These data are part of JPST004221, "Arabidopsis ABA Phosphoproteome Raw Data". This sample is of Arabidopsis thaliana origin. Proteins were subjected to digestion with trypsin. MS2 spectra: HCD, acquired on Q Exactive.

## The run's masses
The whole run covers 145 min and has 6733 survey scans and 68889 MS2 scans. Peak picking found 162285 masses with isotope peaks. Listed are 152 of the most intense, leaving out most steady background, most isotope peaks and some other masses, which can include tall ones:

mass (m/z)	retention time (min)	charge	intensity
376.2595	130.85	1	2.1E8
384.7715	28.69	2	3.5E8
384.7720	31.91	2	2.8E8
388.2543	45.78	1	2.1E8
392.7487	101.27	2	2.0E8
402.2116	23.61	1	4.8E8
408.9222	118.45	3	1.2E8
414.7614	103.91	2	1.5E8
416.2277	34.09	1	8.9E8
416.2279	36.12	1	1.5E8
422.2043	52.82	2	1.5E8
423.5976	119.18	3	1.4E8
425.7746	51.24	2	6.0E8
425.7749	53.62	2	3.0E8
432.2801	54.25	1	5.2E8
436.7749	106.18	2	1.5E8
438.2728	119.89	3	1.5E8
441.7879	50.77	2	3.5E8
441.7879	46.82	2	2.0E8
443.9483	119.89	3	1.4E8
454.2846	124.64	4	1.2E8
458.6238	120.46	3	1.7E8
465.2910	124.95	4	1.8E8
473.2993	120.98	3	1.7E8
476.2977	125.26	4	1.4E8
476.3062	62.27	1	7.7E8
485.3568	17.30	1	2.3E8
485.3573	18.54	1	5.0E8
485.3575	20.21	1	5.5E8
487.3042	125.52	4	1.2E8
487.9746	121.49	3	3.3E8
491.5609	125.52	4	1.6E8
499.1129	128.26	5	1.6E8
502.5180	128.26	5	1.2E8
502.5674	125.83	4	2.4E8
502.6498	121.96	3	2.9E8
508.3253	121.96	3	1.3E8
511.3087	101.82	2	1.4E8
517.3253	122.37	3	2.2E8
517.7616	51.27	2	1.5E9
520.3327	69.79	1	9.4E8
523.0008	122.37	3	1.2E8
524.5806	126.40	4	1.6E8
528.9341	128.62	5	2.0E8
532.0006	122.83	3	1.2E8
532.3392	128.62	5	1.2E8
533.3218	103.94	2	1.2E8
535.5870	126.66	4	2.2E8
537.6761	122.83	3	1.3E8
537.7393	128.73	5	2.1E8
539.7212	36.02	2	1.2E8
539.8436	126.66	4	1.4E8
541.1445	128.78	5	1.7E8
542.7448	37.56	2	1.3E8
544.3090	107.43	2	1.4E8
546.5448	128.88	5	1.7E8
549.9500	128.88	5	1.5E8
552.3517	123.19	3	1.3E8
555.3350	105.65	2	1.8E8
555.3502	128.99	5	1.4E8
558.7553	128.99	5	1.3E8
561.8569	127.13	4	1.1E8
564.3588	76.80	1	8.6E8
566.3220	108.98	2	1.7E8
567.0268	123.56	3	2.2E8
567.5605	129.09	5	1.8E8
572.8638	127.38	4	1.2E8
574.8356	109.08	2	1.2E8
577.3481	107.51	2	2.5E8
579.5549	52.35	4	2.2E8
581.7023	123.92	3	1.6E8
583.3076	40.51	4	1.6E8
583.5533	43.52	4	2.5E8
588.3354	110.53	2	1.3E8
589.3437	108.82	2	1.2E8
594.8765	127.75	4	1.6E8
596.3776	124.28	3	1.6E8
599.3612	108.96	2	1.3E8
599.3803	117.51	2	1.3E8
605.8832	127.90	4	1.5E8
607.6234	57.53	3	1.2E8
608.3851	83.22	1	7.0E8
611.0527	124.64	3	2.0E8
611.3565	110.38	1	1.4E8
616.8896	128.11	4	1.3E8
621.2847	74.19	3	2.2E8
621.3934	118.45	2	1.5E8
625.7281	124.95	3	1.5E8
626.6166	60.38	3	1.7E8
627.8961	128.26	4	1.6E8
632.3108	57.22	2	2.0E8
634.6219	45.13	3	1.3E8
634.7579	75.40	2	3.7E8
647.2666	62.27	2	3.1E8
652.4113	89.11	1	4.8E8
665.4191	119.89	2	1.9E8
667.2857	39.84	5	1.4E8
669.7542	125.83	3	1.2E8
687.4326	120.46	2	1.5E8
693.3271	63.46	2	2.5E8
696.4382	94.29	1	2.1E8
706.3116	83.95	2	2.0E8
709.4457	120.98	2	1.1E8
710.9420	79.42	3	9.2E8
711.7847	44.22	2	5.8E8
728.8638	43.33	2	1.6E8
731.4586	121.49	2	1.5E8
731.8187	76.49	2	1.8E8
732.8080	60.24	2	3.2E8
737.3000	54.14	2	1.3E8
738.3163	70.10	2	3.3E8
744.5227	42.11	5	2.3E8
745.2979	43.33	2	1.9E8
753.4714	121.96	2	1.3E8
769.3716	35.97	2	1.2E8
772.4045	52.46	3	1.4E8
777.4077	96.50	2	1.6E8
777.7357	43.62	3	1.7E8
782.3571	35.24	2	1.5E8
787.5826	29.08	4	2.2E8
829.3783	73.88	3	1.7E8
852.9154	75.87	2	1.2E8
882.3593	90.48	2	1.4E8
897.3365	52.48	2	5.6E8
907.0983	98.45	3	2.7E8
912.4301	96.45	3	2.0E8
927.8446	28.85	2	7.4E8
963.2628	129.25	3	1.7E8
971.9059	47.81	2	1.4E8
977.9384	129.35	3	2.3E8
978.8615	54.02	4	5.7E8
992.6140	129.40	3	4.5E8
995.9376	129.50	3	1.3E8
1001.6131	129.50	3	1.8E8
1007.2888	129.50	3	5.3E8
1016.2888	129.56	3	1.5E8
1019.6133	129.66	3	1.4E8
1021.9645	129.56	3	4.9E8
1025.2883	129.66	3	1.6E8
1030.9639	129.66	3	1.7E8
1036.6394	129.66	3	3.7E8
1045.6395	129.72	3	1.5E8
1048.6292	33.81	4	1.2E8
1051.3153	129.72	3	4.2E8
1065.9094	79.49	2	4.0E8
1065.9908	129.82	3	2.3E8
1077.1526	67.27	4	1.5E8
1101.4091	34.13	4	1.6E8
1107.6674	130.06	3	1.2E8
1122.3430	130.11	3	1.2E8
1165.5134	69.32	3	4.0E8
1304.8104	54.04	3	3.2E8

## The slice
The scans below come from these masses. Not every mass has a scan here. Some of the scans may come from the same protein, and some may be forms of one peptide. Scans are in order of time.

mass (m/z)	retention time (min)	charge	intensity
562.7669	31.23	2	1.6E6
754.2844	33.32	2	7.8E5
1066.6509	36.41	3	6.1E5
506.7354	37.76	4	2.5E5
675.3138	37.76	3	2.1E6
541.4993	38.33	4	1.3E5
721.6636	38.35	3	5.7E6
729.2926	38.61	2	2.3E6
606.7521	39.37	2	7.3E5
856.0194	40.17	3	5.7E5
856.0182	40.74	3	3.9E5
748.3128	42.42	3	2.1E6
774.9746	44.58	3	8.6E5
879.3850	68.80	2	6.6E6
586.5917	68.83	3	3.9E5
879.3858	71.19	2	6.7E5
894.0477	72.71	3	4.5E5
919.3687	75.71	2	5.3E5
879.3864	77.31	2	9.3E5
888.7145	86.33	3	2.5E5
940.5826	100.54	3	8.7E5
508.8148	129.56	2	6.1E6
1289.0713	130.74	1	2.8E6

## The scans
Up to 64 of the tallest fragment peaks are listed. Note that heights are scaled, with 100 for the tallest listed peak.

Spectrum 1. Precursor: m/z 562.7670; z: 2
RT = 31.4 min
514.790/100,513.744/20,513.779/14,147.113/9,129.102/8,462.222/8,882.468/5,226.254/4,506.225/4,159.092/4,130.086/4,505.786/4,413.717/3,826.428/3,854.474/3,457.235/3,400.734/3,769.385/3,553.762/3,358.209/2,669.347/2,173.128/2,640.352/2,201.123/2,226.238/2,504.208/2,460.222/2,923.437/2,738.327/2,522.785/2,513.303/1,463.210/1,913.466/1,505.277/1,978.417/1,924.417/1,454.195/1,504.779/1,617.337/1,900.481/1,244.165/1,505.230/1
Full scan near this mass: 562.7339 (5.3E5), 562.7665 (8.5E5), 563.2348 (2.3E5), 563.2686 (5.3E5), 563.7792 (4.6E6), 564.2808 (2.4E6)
Possible identities: {"LSWGRS[Phospho]PNK": "confident, 99%"}
Peak assignments: 129.102 -> y1-18 | 130.086 -> y1-17 | 147.113 -> y1 | 159.092 -> immonium W | 173.128 -> a2 | 201.123 -> b2 | 358.209 -> y3 | 413.717 -> y7-98^2 | 454.195 -> y7-17^2 | 457.235 -> y8-98^2 | 506.225 -> y8^2 | 513.779 -> precursor-98^2 | 553.762 -> precursor-18^2 | 640.352 -> y6-98 | 669.347 -> b6-98 | 738.327 -> y6 | 826.428 -> y7-98 | 913.466 -> y8-98 | 924.417 -> y7 | 978.417 -> b8

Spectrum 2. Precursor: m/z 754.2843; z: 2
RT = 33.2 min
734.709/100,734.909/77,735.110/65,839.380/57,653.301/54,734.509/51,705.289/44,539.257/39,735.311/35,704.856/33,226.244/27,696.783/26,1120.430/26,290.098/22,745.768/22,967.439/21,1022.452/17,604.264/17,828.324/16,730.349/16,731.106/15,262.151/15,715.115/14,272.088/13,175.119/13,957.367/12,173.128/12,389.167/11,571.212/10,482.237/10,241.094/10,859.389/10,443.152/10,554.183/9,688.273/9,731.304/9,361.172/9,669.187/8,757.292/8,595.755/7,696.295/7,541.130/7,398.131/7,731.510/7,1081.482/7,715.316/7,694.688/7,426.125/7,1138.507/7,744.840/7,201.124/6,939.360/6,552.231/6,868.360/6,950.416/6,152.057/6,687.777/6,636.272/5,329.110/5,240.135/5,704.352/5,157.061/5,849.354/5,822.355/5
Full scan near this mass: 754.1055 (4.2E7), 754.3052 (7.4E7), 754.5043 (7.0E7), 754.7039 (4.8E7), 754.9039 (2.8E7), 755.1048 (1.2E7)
Possible identities: {"SDS[Phospho]GNQWNGGYSR": "fairly confident, 85%", "S[Phospho]DSGNQWNGGYSR": "doubtful, 15%"}
The peaks do not settle the modification site.
Peak assignments, assuming the first: 175.119 -> y1 | 262.151 -> y2 | 272.088 -> b3-98 | 329.110 -> b4-98 | 443.152 -> b5-98 | 482.237 -> y4 | 539.257 -> y5 | 541.130 -> b5 | 571.212 -> b6-98 | 604.264 -> y11-98^2 | 636.272 -> y6-17 | 653.301 -> y6 | 669.187 -> b6 | 705.289 -> precursor-98^2 | 745.768 -> precursor-17^2 | 757.292 -> b7-98 | 822.355 -> y7-17 | 839.380 -> y7 | 950.416 -> y8-17 | 967.439 -> y8 | 1081.482 -> y9 | 1138.507 -> y10

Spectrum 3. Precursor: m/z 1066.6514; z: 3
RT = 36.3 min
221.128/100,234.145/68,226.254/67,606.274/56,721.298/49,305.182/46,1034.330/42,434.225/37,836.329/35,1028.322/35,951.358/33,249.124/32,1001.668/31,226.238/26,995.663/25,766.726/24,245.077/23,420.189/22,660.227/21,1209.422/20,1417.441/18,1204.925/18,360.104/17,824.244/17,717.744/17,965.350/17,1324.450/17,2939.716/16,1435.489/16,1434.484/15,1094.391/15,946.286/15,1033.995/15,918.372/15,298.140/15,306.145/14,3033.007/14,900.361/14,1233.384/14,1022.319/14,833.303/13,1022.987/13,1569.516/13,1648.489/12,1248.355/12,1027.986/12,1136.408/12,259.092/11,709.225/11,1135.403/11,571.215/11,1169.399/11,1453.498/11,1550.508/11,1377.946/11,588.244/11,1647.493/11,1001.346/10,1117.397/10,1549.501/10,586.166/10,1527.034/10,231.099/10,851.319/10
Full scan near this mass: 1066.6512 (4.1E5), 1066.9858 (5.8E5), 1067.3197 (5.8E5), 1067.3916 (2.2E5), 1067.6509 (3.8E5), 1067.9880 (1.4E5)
Possible identities: {"TFGNGEDEDEDDEDDS[Phospho]DS[Phospho]DDDDGDEASK": "confident, 99%"}
Peak assignments: 221.128 -> a2 | 234.145 -> y2 | 245.077 -> internal ED | 249.124 -> b2 | 305.182 -> y3 | 306.145 -> b3 | 360.104 -> internal DED | 420.189 -> b4 | 434.225 -> y4 | 588.244 -> b6-18 | 606.274 -> y6 | 709.225 -> y13-98^2 | 721.298 -> y7 | 766.726 -> y14-98^2 | 824.244 -> y15-98^2 | 833.303 -> b8-17 | 836.329 -> y8 | 946.286 -> y17-98^2 | 951.358 -> y9 | 965.350 -> b9 | 1033.995 -> precursor-98^3 | 1034.330 -> precursor-98^3 13C | 1094.391 -> b10 | 1135.403 -> y11-98 | 1136.408 -> y11-98 13C | 1209.422 -> b11 | 1233.384 -> y11 | 1324.450 -> b12 | 1417.441 -> y13-98 | 1435.489 -> b13-18 | 1453.498 -> b13 | 1550.508 -> b14-18 | 1647.493 -> y15-98 | 1648.489 -> y15-98 13C

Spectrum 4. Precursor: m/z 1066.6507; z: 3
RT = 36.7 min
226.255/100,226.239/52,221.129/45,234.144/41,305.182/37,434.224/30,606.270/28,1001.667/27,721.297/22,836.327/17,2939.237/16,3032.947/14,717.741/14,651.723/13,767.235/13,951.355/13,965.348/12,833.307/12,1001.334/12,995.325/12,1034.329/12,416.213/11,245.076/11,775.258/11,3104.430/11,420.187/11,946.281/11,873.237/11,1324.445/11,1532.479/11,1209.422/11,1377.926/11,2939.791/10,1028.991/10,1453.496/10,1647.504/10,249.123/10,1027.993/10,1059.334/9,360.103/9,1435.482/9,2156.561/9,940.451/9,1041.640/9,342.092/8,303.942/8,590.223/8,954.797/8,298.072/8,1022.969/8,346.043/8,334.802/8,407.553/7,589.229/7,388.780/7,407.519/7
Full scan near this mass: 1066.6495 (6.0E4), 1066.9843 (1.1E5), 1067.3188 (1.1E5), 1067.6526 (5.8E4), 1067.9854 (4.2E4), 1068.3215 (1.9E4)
Same precursor as scan 3 and at about the same time. The peaks in common include that scan's b13, y2, y3, y4, y6, y7, y8 and y9.
Possible identities: {"TFGNGEDEDEDDEDDS[Phospho]DS[Phospho]DDDDGDEASK": "confident, 99%"}
Peak assignments: 221.129 -> a2 | 234.144 -> y2 | 245.076 -> internal ED | 249.123 -> b2 | 305.182 -> y3 | 342.092 -> internal DED-18 | 360.103 -> internal DED | 416.213 -> y4-18 | 420.187 -> b4 | 434.224 -> y4 | 589.229 -> b6-17 | 606.270 -> y6 | 721.297 -> y7 | 836.327 -> y8 | 873.237 -> y15^2 | 946.281 -> y17-98^2 | 951.355 -> y9 | 965.348 -> b9 | 1209.422 -> b11 | 1324.445 -> b12 | 1435.482 -> b13-18 | 1453.496 -> b13

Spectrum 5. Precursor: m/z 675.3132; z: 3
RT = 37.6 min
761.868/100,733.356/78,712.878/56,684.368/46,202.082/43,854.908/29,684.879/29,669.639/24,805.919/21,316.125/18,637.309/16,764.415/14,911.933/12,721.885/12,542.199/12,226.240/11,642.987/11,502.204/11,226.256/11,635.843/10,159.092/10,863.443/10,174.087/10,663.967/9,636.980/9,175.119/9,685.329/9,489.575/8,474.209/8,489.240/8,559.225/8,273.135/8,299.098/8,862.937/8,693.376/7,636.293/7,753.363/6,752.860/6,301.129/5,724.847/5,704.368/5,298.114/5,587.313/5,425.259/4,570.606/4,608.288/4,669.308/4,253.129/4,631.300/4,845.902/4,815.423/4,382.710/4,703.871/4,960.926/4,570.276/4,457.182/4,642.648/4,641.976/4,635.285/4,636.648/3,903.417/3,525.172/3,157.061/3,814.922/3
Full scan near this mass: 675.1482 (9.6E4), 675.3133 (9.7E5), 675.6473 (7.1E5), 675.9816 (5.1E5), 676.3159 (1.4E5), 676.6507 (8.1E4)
Possible identities: {"NSNWGPPPSRS[Phospho]PNQHIR": "fairly confident, 85%", "NSNWGPPPS[Phospho]RSPNQHIR": "doubtful, 15%"}
The peaks do not settle the modification site.
Peak assignments, assuming the first: 159.092 -> immonium W | 174.087 -> a2 | 175.119 -> y1 | 202.082 -> b2 | 273.135 -> internal NW-28 | 298.114 -> b3-18 | 299.098 -> b3-17 | 301.129 -> internal NW | 316.125 -> b3 | 382.710 -> y6^2 | 425.259 -> y3 | 474.209 -> a4 | 502.204 -> b4 | 542.199 -> b5-17 | 559.225 -> b5 | 570.276 -> y14^3 | 570.606 -> y14^3 13C | 587.313 -> y10-98^2 | 608.288 -> y15^3 | 635.843 -> y11-98^2 | 642.648 -> precursor-98^3 | 669.308 -> precursor-18^3 | 669.639 -> precursor-17^3 | 684.368 -> y12-98^2 | 712.878 -> y13-98^2 | 724.847 -> y12-17^2 | 733.356 -> y12^2 | 752.860 -> y13-18^2 | 753.363 -> y13-18^2 13C | 761.868 -> y13^2 | 764.415 -> y6 | 805.919 -> y14-98^2 | 845.902 -> y14-18^2 | 854.908 -> y14^2 | 862.937 -> y15-98^2 | 863.443 -> y15-98^2 13C | 903.417 -> y15-17^2 | 911.933 -> y15^2

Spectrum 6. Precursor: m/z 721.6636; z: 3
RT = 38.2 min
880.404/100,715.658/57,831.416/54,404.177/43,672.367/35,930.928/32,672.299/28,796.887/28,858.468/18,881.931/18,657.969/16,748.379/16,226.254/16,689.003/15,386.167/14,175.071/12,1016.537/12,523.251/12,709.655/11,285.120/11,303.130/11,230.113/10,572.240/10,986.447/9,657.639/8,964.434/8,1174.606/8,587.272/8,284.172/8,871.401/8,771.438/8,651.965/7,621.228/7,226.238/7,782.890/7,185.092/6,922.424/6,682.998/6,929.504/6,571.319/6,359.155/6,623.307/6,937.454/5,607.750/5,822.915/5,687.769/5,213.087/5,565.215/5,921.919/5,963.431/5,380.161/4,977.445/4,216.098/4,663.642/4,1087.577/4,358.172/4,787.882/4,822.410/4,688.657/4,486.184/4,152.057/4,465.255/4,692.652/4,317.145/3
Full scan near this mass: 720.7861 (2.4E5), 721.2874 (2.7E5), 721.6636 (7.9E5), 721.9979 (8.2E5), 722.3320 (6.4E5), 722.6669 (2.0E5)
Possible identities: {"SSQTPS[Phospho]PSHSASASVTSSLHK": "confident, 98%"}
Peak assignments: 175.071 -> b2 | 185.092 -> internal PS | 216.098 -> internal SQ | 230.113 -> internal QT | 284.172 -> y2 | 285.120 -> b3-18 | 303.130 -> b3 | 317.145 -> internal SQT | 386.167 -> b4-18 | 404.177 -> b4 | 465.255 -> y9^2 | 486.184 -> b9-18^2 | 565.215 -> b11-18^2 | 571.319 -> y5 | 663.642 -> y19^3 | 672.367 -> y6 | 687.769 -> b14-18^2 | 689.003 -> precursor-98^3 | 692.652 -> y20^3 | 715.658 -> precursor-18^3 | 748.379 -> y15^2 | 771.438 -> y7 | 782.890 -> y16-98^2 | 831.416 -> y17-98^2 | 858.468 -> y8 | 871.401 -> y17-18^2 | 880.404 -> y17^2 | 921.919 -> y18-18^2 | 922.424 -> y18-18^2 13C | 929.504 -> y9 | 930.928 -> y18^2 | 986.447 -> y19-17^2 | 1016.537 -> y10 | 1087.577 -> y11 | 1174.606 -> y12

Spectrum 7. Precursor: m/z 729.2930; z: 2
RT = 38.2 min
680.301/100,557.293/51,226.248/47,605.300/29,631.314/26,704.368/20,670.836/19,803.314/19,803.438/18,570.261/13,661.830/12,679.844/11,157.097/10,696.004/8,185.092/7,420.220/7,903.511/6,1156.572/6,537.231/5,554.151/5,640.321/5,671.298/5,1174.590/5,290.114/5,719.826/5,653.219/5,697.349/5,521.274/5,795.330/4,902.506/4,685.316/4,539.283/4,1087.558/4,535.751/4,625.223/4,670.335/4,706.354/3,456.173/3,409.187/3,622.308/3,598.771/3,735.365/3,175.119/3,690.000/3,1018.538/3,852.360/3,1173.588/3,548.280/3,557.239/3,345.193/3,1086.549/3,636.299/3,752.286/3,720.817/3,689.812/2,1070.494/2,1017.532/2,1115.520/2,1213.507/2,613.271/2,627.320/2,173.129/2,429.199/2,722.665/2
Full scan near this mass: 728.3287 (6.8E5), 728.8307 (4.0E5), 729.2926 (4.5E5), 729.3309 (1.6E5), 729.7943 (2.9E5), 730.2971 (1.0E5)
Possible identities: {"YGS[Phospho]FKGT[Phospho]PPSEK": "confident, 99%"}
Peak assignments: 290.114 -> b3-98 | 535.751 -> y9^2 | 539.283 -> y5-18 | 557.293 -> y5 | 570.261 -> y10-98^2 | 598.771 -> y11-98^2 | 622.308 -> b6-98 | 640.321 -> y6-98 | 680.301 -> precursor-98^2 | 697.349 -> y7-98 | 795.330 -> y7 | 803.314 -> b7-98 | 1070.494 -> y9 | 1213.507 -> b11-98

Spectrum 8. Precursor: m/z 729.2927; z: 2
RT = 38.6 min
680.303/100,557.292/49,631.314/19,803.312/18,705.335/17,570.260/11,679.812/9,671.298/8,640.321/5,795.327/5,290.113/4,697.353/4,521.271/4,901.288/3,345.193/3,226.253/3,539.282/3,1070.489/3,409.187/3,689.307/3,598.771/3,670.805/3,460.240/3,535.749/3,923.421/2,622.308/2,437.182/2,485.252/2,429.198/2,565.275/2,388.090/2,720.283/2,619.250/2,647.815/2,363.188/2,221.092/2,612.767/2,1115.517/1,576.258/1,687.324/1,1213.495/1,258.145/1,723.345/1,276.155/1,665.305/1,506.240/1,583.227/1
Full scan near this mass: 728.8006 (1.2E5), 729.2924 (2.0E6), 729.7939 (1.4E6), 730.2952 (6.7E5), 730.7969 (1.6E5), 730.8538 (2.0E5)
The same precursor as scan 7 and at about the same time. Shared peaks include scan 7's y5, y7, y9 and y9^2.
Possible identities: {"YGS[Phospho]FKGT[Phospho]PPSEK": "confident, 99%"}
Peak assignments: 221.092 -> b2 | 258.145 -> y2-18 | 276.155 -> y2 | 290.113 -> b3-98 | 363.188 -> y3 | 388.090 -> b3 | 437.182 -> b4-98 | 460.240 -> y4 | 535.749 -> y9^2 | 539.282 -> y5-18 | 557.292 -> y5 | 565.275 -> b5-98 | 570.260 -> y10-98^2 | 598.771 -> y11-98^2 | 619.250 -> y10^2 | 680.303 -> precursor-98^2 | 697.353 -> y7-98 | 795.327 -> y7 | 803.312 -> b7-98 | 901.288 -> b7 | 923.421 -> y8 | 1070.489 -> y9 | 1213.495 -> b11-98

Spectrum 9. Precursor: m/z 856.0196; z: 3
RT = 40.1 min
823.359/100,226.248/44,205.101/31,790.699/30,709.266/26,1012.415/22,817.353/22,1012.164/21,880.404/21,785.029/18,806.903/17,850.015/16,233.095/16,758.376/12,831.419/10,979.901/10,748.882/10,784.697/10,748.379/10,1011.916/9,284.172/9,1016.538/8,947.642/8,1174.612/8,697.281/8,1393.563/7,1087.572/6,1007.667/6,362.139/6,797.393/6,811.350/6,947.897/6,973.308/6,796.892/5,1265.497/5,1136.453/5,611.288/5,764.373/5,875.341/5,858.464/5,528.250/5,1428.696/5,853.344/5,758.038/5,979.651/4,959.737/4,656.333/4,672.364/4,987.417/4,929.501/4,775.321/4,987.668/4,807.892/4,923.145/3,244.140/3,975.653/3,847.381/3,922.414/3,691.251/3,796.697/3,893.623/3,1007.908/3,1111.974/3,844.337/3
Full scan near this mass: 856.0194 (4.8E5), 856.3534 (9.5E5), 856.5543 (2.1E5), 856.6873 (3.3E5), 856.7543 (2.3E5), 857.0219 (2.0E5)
Possible identities: {"SRS[Phospho]SQT[Phospho]PS[Phospho]PSHSASASVTSSLHK": "tentative, 40%", "SRSS[Phospho]QT[Phospho]PS[Phospho]PSHSASASVTSSLHK": "tentative, 40%", "S[Phospho]RSSQT[Phospho]PS[Phospho]PSHSASASVTSSLHK": "doubtful, 15%"}
The peaks do not settle the modification site.
Peak assignments, assuming the first: 244.140 -> b2 | 284.172 -> y2 | 528.250 -> b5-98 | 656.333 -> y13^2 | 672.364 -> y6 | 691.251 -> b12-98^2 | 709.266 -> b6-98 | 748.379 -> y15^2 | 748.882 -> y15^2 13C | 823.359 -> precursor-98^3 | 831.419 -> y17-98^2 | 850.015 -> precursor-18^3 | 858.464 -> y8 | 880.404 -> y17^2 | 929.501 -> y9 | 973.308 -> b8-98 | 1016.538 -> y10 | 1087.572 -> y11 | 1174.612 -> y12

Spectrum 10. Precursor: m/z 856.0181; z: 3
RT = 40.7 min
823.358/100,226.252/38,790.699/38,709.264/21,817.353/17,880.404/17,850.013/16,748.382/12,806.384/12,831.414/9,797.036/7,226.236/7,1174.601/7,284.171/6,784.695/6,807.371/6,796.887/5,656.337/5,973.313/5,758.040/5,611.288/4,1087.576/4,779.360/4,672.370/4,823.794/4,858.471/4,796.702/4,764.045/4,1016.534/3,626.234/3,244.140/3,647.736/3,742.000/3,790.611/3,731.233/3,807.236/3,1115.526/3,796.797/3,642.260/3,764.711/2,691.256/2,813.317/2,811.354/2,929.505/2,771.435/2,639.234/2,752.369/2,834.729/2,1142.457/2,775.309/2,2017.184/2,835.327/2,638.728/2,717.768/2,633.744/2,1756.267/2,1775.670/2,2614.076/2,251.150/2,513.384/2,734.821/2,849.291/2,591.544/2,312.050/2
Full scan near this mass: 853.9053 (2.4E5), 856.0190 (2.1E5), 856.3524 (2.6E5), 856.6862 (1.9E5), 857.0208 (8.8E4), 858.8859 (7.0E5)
Relative to scan 6, this peptide measures about 403.06 Da heavier. Recurring here: that scan's y7, y8, y9, y10, y11, y12, y15^2 and y17^2. Moved by the same mass: that scan's b4 to 807.236 (b6 here).
Possible identities: {"SRS[Phospho]SQT[Phospho]PS[Phospho]PSHSASASVTSSLHK": "tentative, 50%", "SRSS[Phospho]QT[Phospho]PS[Phospho]PSHSASASVTSSLHK": "doubtful, 30%", "S[Phospho]RSSQT[Phospho]PS[Phospho]PSHSASASVTSSLHK": "doubtful, 10%", "SRS[Phospho]S[Phospho]QTPS[Phospho]PSHSASASVTSSLHK": "doubtful, 5%"}
The peaks do not settle the modification site.
Peak assignments, assuming the first: 244.140 -> b2 | 251.150 -> internal LH | 284.171 -> y2 | 626.234 -> b5 | 647.736 -> b11-98^2 | 656.337 -> y13^2 | 672.370 -> y6 | 691.256 -> b12-98^2 | 709.264 -> b6-98 | 731.233 -> b12-18^2 | 748.382 -> y15^2 | 771.435 -> y7 | 807.236 -> b6 | 823.358 -> precursor-98^3 | 831.414 -> y17-98^2 | 850.013 -> precursor-18^3 | 858.471 -> y8 | 880.404 -> y17^2 | 929.505 -> y9 | 973.313 -> b8-98 | 1016.534 -> y10 | 1087.576 -> y11 | 1174.601 -> y12

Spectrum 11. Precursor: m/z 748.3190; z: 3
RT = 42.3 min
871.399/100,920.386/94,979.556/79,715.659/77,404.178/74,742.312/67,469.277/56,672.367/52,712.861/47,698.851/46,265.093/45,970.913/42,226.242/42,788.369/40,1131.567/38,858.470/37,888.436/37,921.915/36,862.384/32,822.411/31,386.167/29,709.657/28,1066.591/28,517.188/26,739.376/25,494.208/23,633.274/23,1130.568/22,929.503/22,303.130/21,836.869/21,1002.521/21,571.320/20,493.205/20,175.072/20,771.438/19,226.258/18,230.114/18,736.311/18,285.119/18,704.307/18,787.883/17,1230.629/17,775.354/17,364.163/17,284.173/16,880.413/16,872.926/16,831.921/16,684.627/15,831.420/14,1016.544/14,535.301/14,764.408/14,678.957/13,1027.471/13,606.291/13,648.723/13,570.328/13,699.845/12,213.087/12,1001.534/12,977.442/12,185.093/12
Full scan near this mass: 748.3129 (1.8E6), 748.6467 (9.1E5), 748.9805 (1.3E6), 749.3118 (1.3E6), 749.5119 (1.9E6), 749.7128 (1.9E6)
Relative to scan 6, this peptide measures about 79.97 Da heavier. Shared peaks include scan 6's b4, y2, y5, y6, y7, y8, y9 and y10. Moved by the same mass, divided by the ion's charge: that scan's y15^2 to 788.369, y17^2 to 920.386, y18^2 to 970.913.
Possible identities: {"SSQTPS[Phospho]PSHS[Phospho]ASASVTSSLHK": "leaning, 65%", "SSQTPS[Phospho]PS[Phospho]HSASASVTSSLHK": "doubtful, 30%"}
The peaks do not settle the modification site.
Peak assignments, assuming the first: 175.072 -> b2 | 185.093 -> internal PS | 230.114 -> internal QT | 284.173 -> y2 | 285.119 -> b3-18 | 303.130 -> b3 | 386.167 -> b4-18 | 404.178 -> b4 | 571.320 -> y5 | 648.723 -> b12-18^2 | 672.367 -> y6 | 715.659 -> precursor-98^3 | 739.376 -> y15-98^2 | 742.312 -> precursor-18^3 | 771.438 -> y7 | 788.369 -> y15^2 | 858.470 -> y8 | 871.399 -> y17-98^2 | 920.386 -> y17^2 | 921.915 -> y18-98^2 | 929.503 -> y9 | 970.913 -> y18^2 | 1016.544 -> y10

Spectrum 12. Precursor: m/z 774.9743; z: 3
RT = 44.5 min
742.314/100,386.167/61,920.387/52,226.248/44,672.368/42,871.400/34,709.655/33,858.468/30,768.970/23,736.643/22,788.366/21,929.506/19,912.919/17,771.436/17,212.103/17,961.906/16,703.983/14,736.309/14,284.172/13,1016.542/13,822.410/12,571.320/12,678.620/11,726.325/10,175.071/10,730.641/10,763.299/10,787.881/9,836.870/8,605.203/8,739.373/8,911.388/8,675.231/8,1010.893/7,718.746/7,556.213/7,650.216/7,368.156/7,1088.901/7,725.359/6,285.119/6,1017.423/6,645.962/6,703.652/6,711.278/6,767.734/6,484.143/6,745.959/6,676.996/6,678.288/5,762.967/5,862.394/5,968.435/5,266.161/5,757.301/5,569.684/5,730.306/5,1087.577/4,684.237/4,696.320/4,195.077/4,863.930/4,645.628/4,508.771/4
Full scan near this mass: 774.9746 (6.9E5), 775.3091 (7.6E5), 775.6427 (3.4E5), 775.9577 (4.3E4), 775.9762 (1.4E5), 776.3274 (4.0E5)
Compared with scan 6, the neutral mass is about 159.93 Da heavier. The peaks in common include that scan's y2, y5, y6, y7, y8, y9, y10 and y11. Shifted by that mass, divided by the ion's charge: scan 6's y18^2 to 1010.893, y20^3 to 745.959.
Possible identities: {"SSQT[Phospho]PS[Phospho]PSHS[Phospho]ASASVTSSLHK": "leaning, 75%", "SSQT[Phospho]PS[Phospho]PS[Phospho]HSASASVTSSLHK": "doubtful, 20%"}
The peaks do not settle the modification site.
Peak assignments, assuming the first: 175.071 -> b2 | 266.161 -> y2-18 | 284.172 -> y2 | 285.119 -> b3-18 | 386.167 -> b4-98 | 484.143 -> b4 | 508.771 -> y10^2 | 569.684 -> b10-98^2 | 571.320 -> y5 | 605.203 -> b11-98^2 | 650.216 -> b6-98 | 672.368 -> y6 | 684.237 -> b13-98^2 | 696.320 -> y13^2 | 739.373 -> y15-98^2 | 742.314 -> precursor-98^3 | 745.959 -> y20^3 | 767.734 -> b14-18^2 | 768.970 -> precursor-18^3 | 771.436 -> y7 | 788.366 -> y15^2 | 858.468 -> y8 | 871.400 -> y17-98^2 | 911.388 -> y17-18^2 | 920.387 -> y17^2 | 929.506 -> y9 | 961.906 -> y18-98^2 | 1010.893 -> y18^2 | 1016.542 -> y10 | 1087.577 -> y11 | 1088.901 -> b20^2

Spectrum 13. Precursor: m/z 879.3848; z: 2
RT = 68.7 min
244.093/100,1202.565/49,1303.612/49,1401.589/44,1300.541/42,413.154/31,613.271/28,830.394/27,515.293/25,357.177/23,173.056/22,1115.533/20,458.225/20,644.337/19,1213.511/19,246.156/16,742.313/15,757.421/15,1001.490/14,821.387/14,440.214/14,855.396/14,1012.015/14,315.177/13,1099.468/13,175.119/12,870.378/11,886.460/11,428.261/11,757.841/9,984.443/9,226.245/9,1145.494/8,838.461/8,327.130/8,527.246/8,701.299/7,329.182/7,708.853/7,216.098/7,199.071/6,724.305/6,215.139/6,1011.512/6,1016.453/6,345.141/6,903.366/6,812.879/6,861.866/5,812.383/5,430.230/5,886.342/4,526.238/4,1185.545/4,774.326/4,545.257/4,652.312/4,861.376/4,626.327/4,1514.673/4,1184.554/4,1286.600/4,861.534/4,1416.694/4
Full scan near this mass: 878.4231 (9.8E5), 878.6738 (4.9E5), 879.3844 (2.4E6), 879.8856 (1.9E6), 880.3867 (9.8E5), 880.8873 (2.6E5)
Possible identities: {"DGALTSNDELESIS[Phospho]AR": "confident, 99%"}
Peak assignments: 173.056 -> b2 | 175.119 -> y1 | 215.139 -> internal LT | 216.098 -> a3 | 244.093 -> b3 | 246.156 -> y2 | 315.177 -> y3-98 | 329.182 -> a4 | 357.177 -> b4 | 413.154 -> y3 | 428.261 -> y4-98 | 430.230 -> a5 | 440.214 -> b5-18 | 458.225 -> b5 | 515.293 -> y5-98 | 526.238 -> y4 | 527.246 -> b6-18 | 545.257 -> b6 | 613.271 -> y5 | 644.337 -> y6-98 | 652.312 -> y12-98^2 | 701.299 -> y12^2 | 708.853 -> y13-98^2 | 724.305 -> y6-18 | 742.313 -> y6 | 757.421 -> y7-98 | 757.841 -> y13^2 | 774.326 -> b8 | 830.394 -> precursor-98^2 | 855.396 -> y7 | 870.378 -> precursor-18^2 | 886.342 -> b9-17 | 886.460 -> y8-98 | 903.366 -> b9 | 984.443 -> y8 | 1001.490 -> y9-98 | 1016.453 -> b10 | 1099.468 -> y9 | 1115.533 -> y10-98 | 1145.494 -> b11 | 1202.565 -> y11-98 | 1213.511 -> y10 | 1300.541 -> y11 | 1303.612 -> y12-98 | 1401.589 -> y12 | 1416.694 -> y13-98 | 1514.673 -> y13

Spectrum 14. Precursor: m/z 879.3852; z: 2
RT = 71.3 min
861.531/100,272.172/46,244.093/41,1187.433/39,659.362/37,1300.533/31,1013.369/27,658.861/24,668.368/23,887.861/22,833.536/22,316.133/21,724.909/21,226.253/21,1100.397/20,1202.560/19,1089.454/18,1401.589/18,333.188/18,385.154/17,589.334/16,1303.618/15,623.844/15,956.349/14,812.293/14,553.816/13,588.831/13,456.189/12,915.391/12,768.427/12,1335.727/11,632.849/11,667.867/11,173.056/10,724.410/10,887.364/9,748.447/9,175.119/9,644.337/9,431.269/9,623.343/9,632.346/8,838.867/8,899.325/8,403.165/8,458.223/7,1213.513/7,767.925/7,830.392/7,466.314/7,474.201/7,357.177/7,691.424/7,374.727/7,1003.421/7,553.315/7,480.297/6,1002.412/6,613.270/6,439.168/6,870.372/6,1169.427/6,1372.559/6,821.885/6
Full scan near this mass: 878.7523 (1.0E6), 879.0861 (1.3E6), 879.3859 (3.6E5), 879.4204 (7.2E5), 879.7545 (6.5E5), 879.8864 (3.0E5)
The same precursor as scan 13, but 3 min later. A modification may sit on another residue here, which would move the fragments between the two sites. The peaks in common include that scan's b3, b4, b5, y1, y5, y10, y11 and y12.
Possible identities: {"DGALTSNDELES[Phospho]ISAR": "fairly confident, 95%"}
Peak assignments: 173.056 -> b2 | 175.119 -> y1 | 244.093 -> b3 | 333.188 -> y3 | 357.177 -> b4 | 458.223 -> b5 | 613.270 -> y5 | 644.337 -> y6-98 | 830.392 -> precursor-98^2 | 870.372 -> precursor-18^2 | 1202.560 -> y11-98 | 1213.513 -> y10 | 1300.533 -> y11 | 1303.618 -> y12-98 | 1401.589 -> y12

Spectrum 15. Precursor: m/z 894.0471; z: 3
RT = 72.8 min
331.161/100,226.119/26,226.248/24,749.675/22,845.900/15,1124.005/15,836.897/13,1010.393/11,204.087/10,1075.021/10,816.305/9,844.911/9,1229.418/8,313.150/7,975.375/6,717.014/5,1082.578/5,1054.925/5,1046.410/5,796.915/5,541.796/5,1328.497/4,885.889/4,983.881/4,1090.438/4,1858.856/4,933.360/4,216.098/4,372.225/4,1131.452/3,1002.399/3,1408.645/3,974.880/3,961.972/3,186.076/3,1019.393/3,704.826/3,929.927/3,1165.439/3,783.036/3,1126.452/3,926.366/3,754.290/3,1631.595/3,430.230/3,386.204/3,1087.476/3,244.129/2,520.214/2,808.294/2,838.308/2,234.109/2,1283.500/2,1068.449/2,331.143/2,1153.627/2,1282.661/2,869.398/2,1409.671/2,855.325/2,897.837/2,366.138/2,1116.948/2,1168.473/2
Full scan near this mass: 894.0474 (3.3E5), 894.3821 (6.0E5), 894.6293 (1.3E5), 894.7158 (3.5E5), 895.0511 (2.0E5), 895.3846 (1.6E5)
Possible identities: {"GQGYNN[Deamidated]GYANQDSNM[Oxidation]YATAAAAVPGAS": "fairly confident, 85%"}
Peak assignments: 216.098 -> y3-18 | 226.119 -> internal PGA | 234.109 -> y3 | 244.129 -> internal ATA | 313.150 -> y4-18 | 331.161 -> y4 | 430.230 -> y5 | 520.214 -> b5 | 838.308 -> b8-17 | 855.325 -> b8 | 926.366 -> b9 | 1168.473 -> b11 | 1283.500 -> b12 | 1631.595 -> b15

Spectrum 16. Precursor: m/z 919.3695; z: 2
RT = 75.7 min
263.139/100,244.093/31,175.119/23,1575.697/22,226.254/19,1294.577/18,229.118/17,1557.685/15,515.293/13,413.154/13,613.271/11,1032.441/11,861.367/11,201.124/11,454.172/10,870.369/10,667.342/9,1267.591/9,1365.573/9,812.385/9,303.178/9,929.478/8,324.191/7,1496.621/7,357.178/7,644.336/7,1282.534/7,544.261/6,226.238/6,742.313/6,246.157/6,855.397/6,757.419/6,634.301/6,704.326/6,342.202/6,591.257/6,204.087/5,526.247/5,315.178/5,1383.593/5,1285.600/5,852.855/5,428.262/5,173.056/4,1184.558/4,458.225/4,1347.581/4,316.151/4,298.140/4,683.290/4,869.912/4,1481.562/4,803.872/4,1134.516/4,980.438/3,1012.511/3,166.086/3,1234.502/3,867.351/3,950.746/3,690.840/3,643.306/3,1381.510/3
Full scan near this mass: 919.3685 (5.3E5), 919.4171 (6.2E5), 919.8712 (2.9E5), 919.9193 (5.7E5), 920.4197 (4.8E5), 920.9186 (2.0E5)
Relative to scan 14, the neutral mass is about 79.97 Da heavier. The peaks in common include that scan's b2, b3, b4, b5, y1 and y5. Shifted by that mass: scan 14's y3 to 413.154, y12 to 1481.562.
Possible identities: {"DGALTS[Phospho]NDELESIS[Phospho]AR": "confident, 98%"}
Peak assignments: 173.056 -> b2 | 175.119 -> y1 | 244.093 -> b3 | 246.157 -> y2 | 315.178 -> y3-98 | 357.178 -> b4 | 413.154 -> y3 | 428.262 -> y4-98 | 458.225 -> b5 | 515.293 -> y5-98 | 613.271 -> y5 | 644.336 -> y6-98 | 742.313 -> y6 | 757.419 -> y7-98 | 852.855 -> y15-18^2 | 855.397 -> y7 | 1282.534 -> y11-98 | 1383.593 -> y12-98 | 1481.562 -> y12

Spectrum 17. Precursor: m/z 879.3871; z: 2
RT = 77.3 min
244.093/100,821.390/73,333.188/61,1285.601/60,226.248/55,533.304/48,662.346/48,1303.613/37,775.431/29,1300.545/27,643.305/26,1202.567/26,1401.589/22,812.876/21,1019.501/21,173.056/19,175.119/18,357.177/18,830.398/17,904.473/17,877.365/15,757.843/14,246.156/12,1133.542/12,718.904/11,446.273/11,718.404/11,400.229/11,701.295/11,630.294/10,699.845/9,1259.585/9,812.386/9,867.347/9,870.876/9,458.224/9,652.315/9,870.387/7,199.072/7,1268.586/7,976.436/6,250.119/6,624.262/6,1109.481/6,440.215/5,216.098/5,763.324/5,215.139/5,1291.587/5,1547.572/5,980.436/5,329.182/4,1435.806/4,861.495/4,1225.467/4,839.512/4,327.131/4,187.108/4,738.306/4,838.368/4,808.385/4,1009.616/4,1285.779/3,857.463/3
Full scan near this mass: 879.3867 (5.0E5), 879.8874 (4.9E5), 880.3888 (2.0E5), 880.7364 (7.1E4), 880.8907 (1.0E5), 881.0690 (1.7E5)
The same precursor as scan 14, but 6 min later. A modification may sit on another residue here, which would move the fragments between the two sites. The peaks in common include that scan's b2, b3, b4, b5, y1, y3, y11 and y12.
Possible identities: {"DGALTS[Phospho]NDELESISAR": "confident, 99%"}
Peak assignments: 173.056 -> b2 | 175.119 -> y1 | 215.139 -> internal LT | 216.098 -> a3 | 244.093 -> b3 | 246.156 -> y2 | 329.182 -> a4 | 333.188 -> y3 | 357.177 -> b4 | 440.215 -> b5-18 | 446.273 -> y4 | 458.224 -> b5 | 533.304 -> y5 | 652.315 -> y12-98^2 | 662.346 -> y6 | 701.295 -> y12^2 | 757.843 -> y13^2 | 775.431 -> y7 | 830.398 -> precursor-98^2 | 870.876 -> precursor-17^2 | 904.473 -> y8 | 1019.501 -> y9 | 1133.542 -> y10 | 1202.567 -> y11-98 | 1225.467 -> b11 | 1300.545 -> y11 | 1303.613 -> y12-98 | 1401.589 -> y12

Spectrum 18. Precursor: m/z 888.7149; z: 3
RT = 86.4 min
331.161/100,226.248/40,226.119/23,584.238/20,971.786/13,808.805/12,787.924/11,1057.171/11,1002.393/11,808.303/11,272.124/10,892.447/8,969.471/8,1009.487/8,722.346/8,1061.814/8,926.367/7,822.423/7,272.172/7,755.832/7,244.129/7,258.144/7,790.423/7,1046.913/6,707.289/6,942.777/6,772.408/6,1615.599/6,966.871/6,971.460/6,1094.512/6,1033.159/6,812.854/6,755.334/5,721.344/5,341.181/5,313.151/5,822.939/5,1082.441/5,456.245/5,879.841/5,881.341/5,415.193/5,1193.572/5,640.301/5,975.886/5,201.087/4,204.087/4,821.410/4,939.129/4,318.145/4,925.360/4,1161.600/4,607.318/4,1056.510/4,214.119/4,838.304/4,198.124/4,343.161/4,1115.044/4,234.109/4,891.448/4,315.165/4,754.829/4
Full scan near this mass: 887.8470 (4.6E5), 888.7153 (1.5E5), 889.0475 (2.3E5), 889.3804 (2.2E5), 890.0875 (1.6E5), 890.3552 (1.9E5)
Possible identities: {"GQGYNN[Deamidated]GYANQDSNMYATAAAAVPGAS": "tentative, 45%", "GQGYN[Deamidated]NGYANQDSNMYATAAAAVPGAS": "doubtful, 10%"}
The peaks do not settle the modification site.
Peak assignments, assuming the first: 214.119 -> internal AAA | 226.119 -> internal PGA | 234.109 -> y3 | 244.129 -> internal ATA | 313.151 -> y4-18 | 315.165 -> internal ATAA | 331.161 -> y4 | 838.304 -> b8-17 | 926.367 -> b9 | 1615.599 -> b15

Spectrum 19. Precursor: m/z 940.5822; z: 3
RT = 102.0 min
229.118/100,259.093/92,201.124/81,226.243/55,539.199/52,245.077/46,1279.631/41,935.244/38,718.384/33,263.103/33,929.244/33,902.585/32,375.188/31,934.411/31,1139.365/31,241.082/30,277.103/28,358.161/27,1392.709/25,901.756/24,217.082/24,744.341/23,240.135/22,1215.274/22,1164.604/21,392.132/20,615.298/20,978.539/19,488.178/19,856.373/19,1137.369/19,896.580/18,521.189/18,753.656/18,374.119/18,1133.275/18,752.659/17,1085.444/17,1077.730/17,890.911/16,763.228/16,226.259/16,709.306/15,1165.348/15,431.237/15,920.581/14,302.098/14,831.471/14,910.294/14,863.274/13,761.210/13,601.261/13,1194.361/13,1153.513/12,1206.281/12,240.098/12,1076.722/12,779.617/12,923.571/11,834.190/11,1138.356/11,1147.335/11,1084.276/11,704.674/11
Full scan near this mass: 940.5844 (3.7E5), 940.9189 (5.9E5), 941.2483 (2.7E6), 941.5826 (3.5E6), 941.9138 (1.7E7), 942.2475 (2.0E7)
Possible identities: no reliable match
Several fragments fit a peptide of similar m/z: DDAWLDGEFISTVQQR [z=2] - 302.098 -> b3 | 431.237 -> y3 | 488.178 -> b4 | 601.261 -> b5 | 718.384 -> y6 | 831.471 -> y7 | 978.539 -> y8 | 1164.604 -> y10 | 1279.631 -> y11 | 1392.709 -> y12

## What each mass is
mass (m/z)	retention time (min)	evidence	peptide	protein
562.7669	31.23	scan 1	LSWGRS[Phospho]PNK	RBP47A (or a close relative)
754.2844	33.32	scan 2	SDS[Phospho]GNQWNGGYSR (site uncertain)	RBP47A
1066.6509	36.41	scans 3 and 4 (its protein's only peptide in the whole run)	TFGNGEDEDEDDEDDS[Phospho]DS[Phospho]DDDDGDEASK	HTD1 (rests on one peptide)
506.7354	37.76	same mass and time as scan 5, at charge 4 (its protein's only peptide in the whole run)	NSNWGPPPSRS[Phospho]PNQHIR (site uncertain)	F10B6.11 (Q9LQV9) (rests on one peptide)
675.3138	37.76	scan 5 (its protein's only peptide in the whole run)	NSNWGPPPSRS[Phospho]PNQHIR (site uncertain)	F10B6.11 (Q9LQV9) (rests on one peptide)
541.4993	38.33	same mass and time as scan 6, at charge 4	SSQTPS[Phospho]PSHSASASVTSSLHK	HAG1
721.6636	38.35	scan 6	SSQTPS[Phospho]PSHSASASVTSSLHK	HAG1
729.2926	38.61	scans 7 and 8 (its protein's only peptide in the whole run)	YGS[Phospho]FKGT[Phospho]PPSEK	Exocyst subunit Exo70 family protein (A0A654FUL8) (rests on one peptide)
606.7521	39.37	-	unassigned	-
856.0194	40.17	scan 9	SRS[Phospho]SQT[Phospho]PS[Phospho]PSHSASASVTSSLHK (site uncertain)	HAG1
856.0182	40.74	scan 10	SRS[Phospho]SQT[Phospho]PS[Phospho]PSHSASASVTSSLHK (site uncertain)	HAG1
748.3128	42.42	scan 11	SSQTPS[Phospho]PSHS[Phospho]ASASVTSSLHK (site uncertain)	HAG1
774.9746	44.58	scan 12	SSQT[Phospho]PS[Phospho]PSHS[Phospho]ASASVTSSLHK (site uncertain)	HAG1
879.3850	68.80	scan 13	DGALTSNDELESIS[Phospho]AR	HAG1
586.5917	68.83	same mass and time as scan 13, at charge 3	DGALTSNDELESIS[Phospho]AR	HAG1
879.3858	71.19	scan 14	DGALTSNDELES[Phospho]ISAR	HAG1
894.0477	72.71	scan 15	GQGYNN[Deamidated]GYANQDSNM[Oxidation]YATAAAAVPGAS	RBP47A
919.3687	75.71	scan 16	DGALTS[Phospho]NDELESIS[Phospho]AR	HAG1
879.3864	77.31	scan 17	DGALTS[Phospho]NDELESISAR	HAG1
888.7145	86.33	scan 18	GQGYNN[Deamidated]GYANQDSNMYATAAAAVPGAS (only a guess)	RBP47A, if the peptide is right
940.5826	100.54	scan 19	unassigned	-
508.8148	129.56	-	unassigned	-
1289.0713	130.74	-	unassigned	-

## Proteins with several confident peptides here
- Scans 1, 2 and 15: 3 peptides of Polyadenylate-binding protein RBP47A (RBP47A, F4I3B3). These scans cover residues 394-402 and 406-445 of its 445 residues. 1 of the peptides could also come from a close relative. Scan 18 may belong here too.
- Scans 6, 9, 10, 11, 12, 13, 14, 16 and 17: 3 peptides of Histone acetyltransferase GCN5 (HAG1, Q9AR19). These scans cover residues 14-36 and 71-86 of its 568 residues.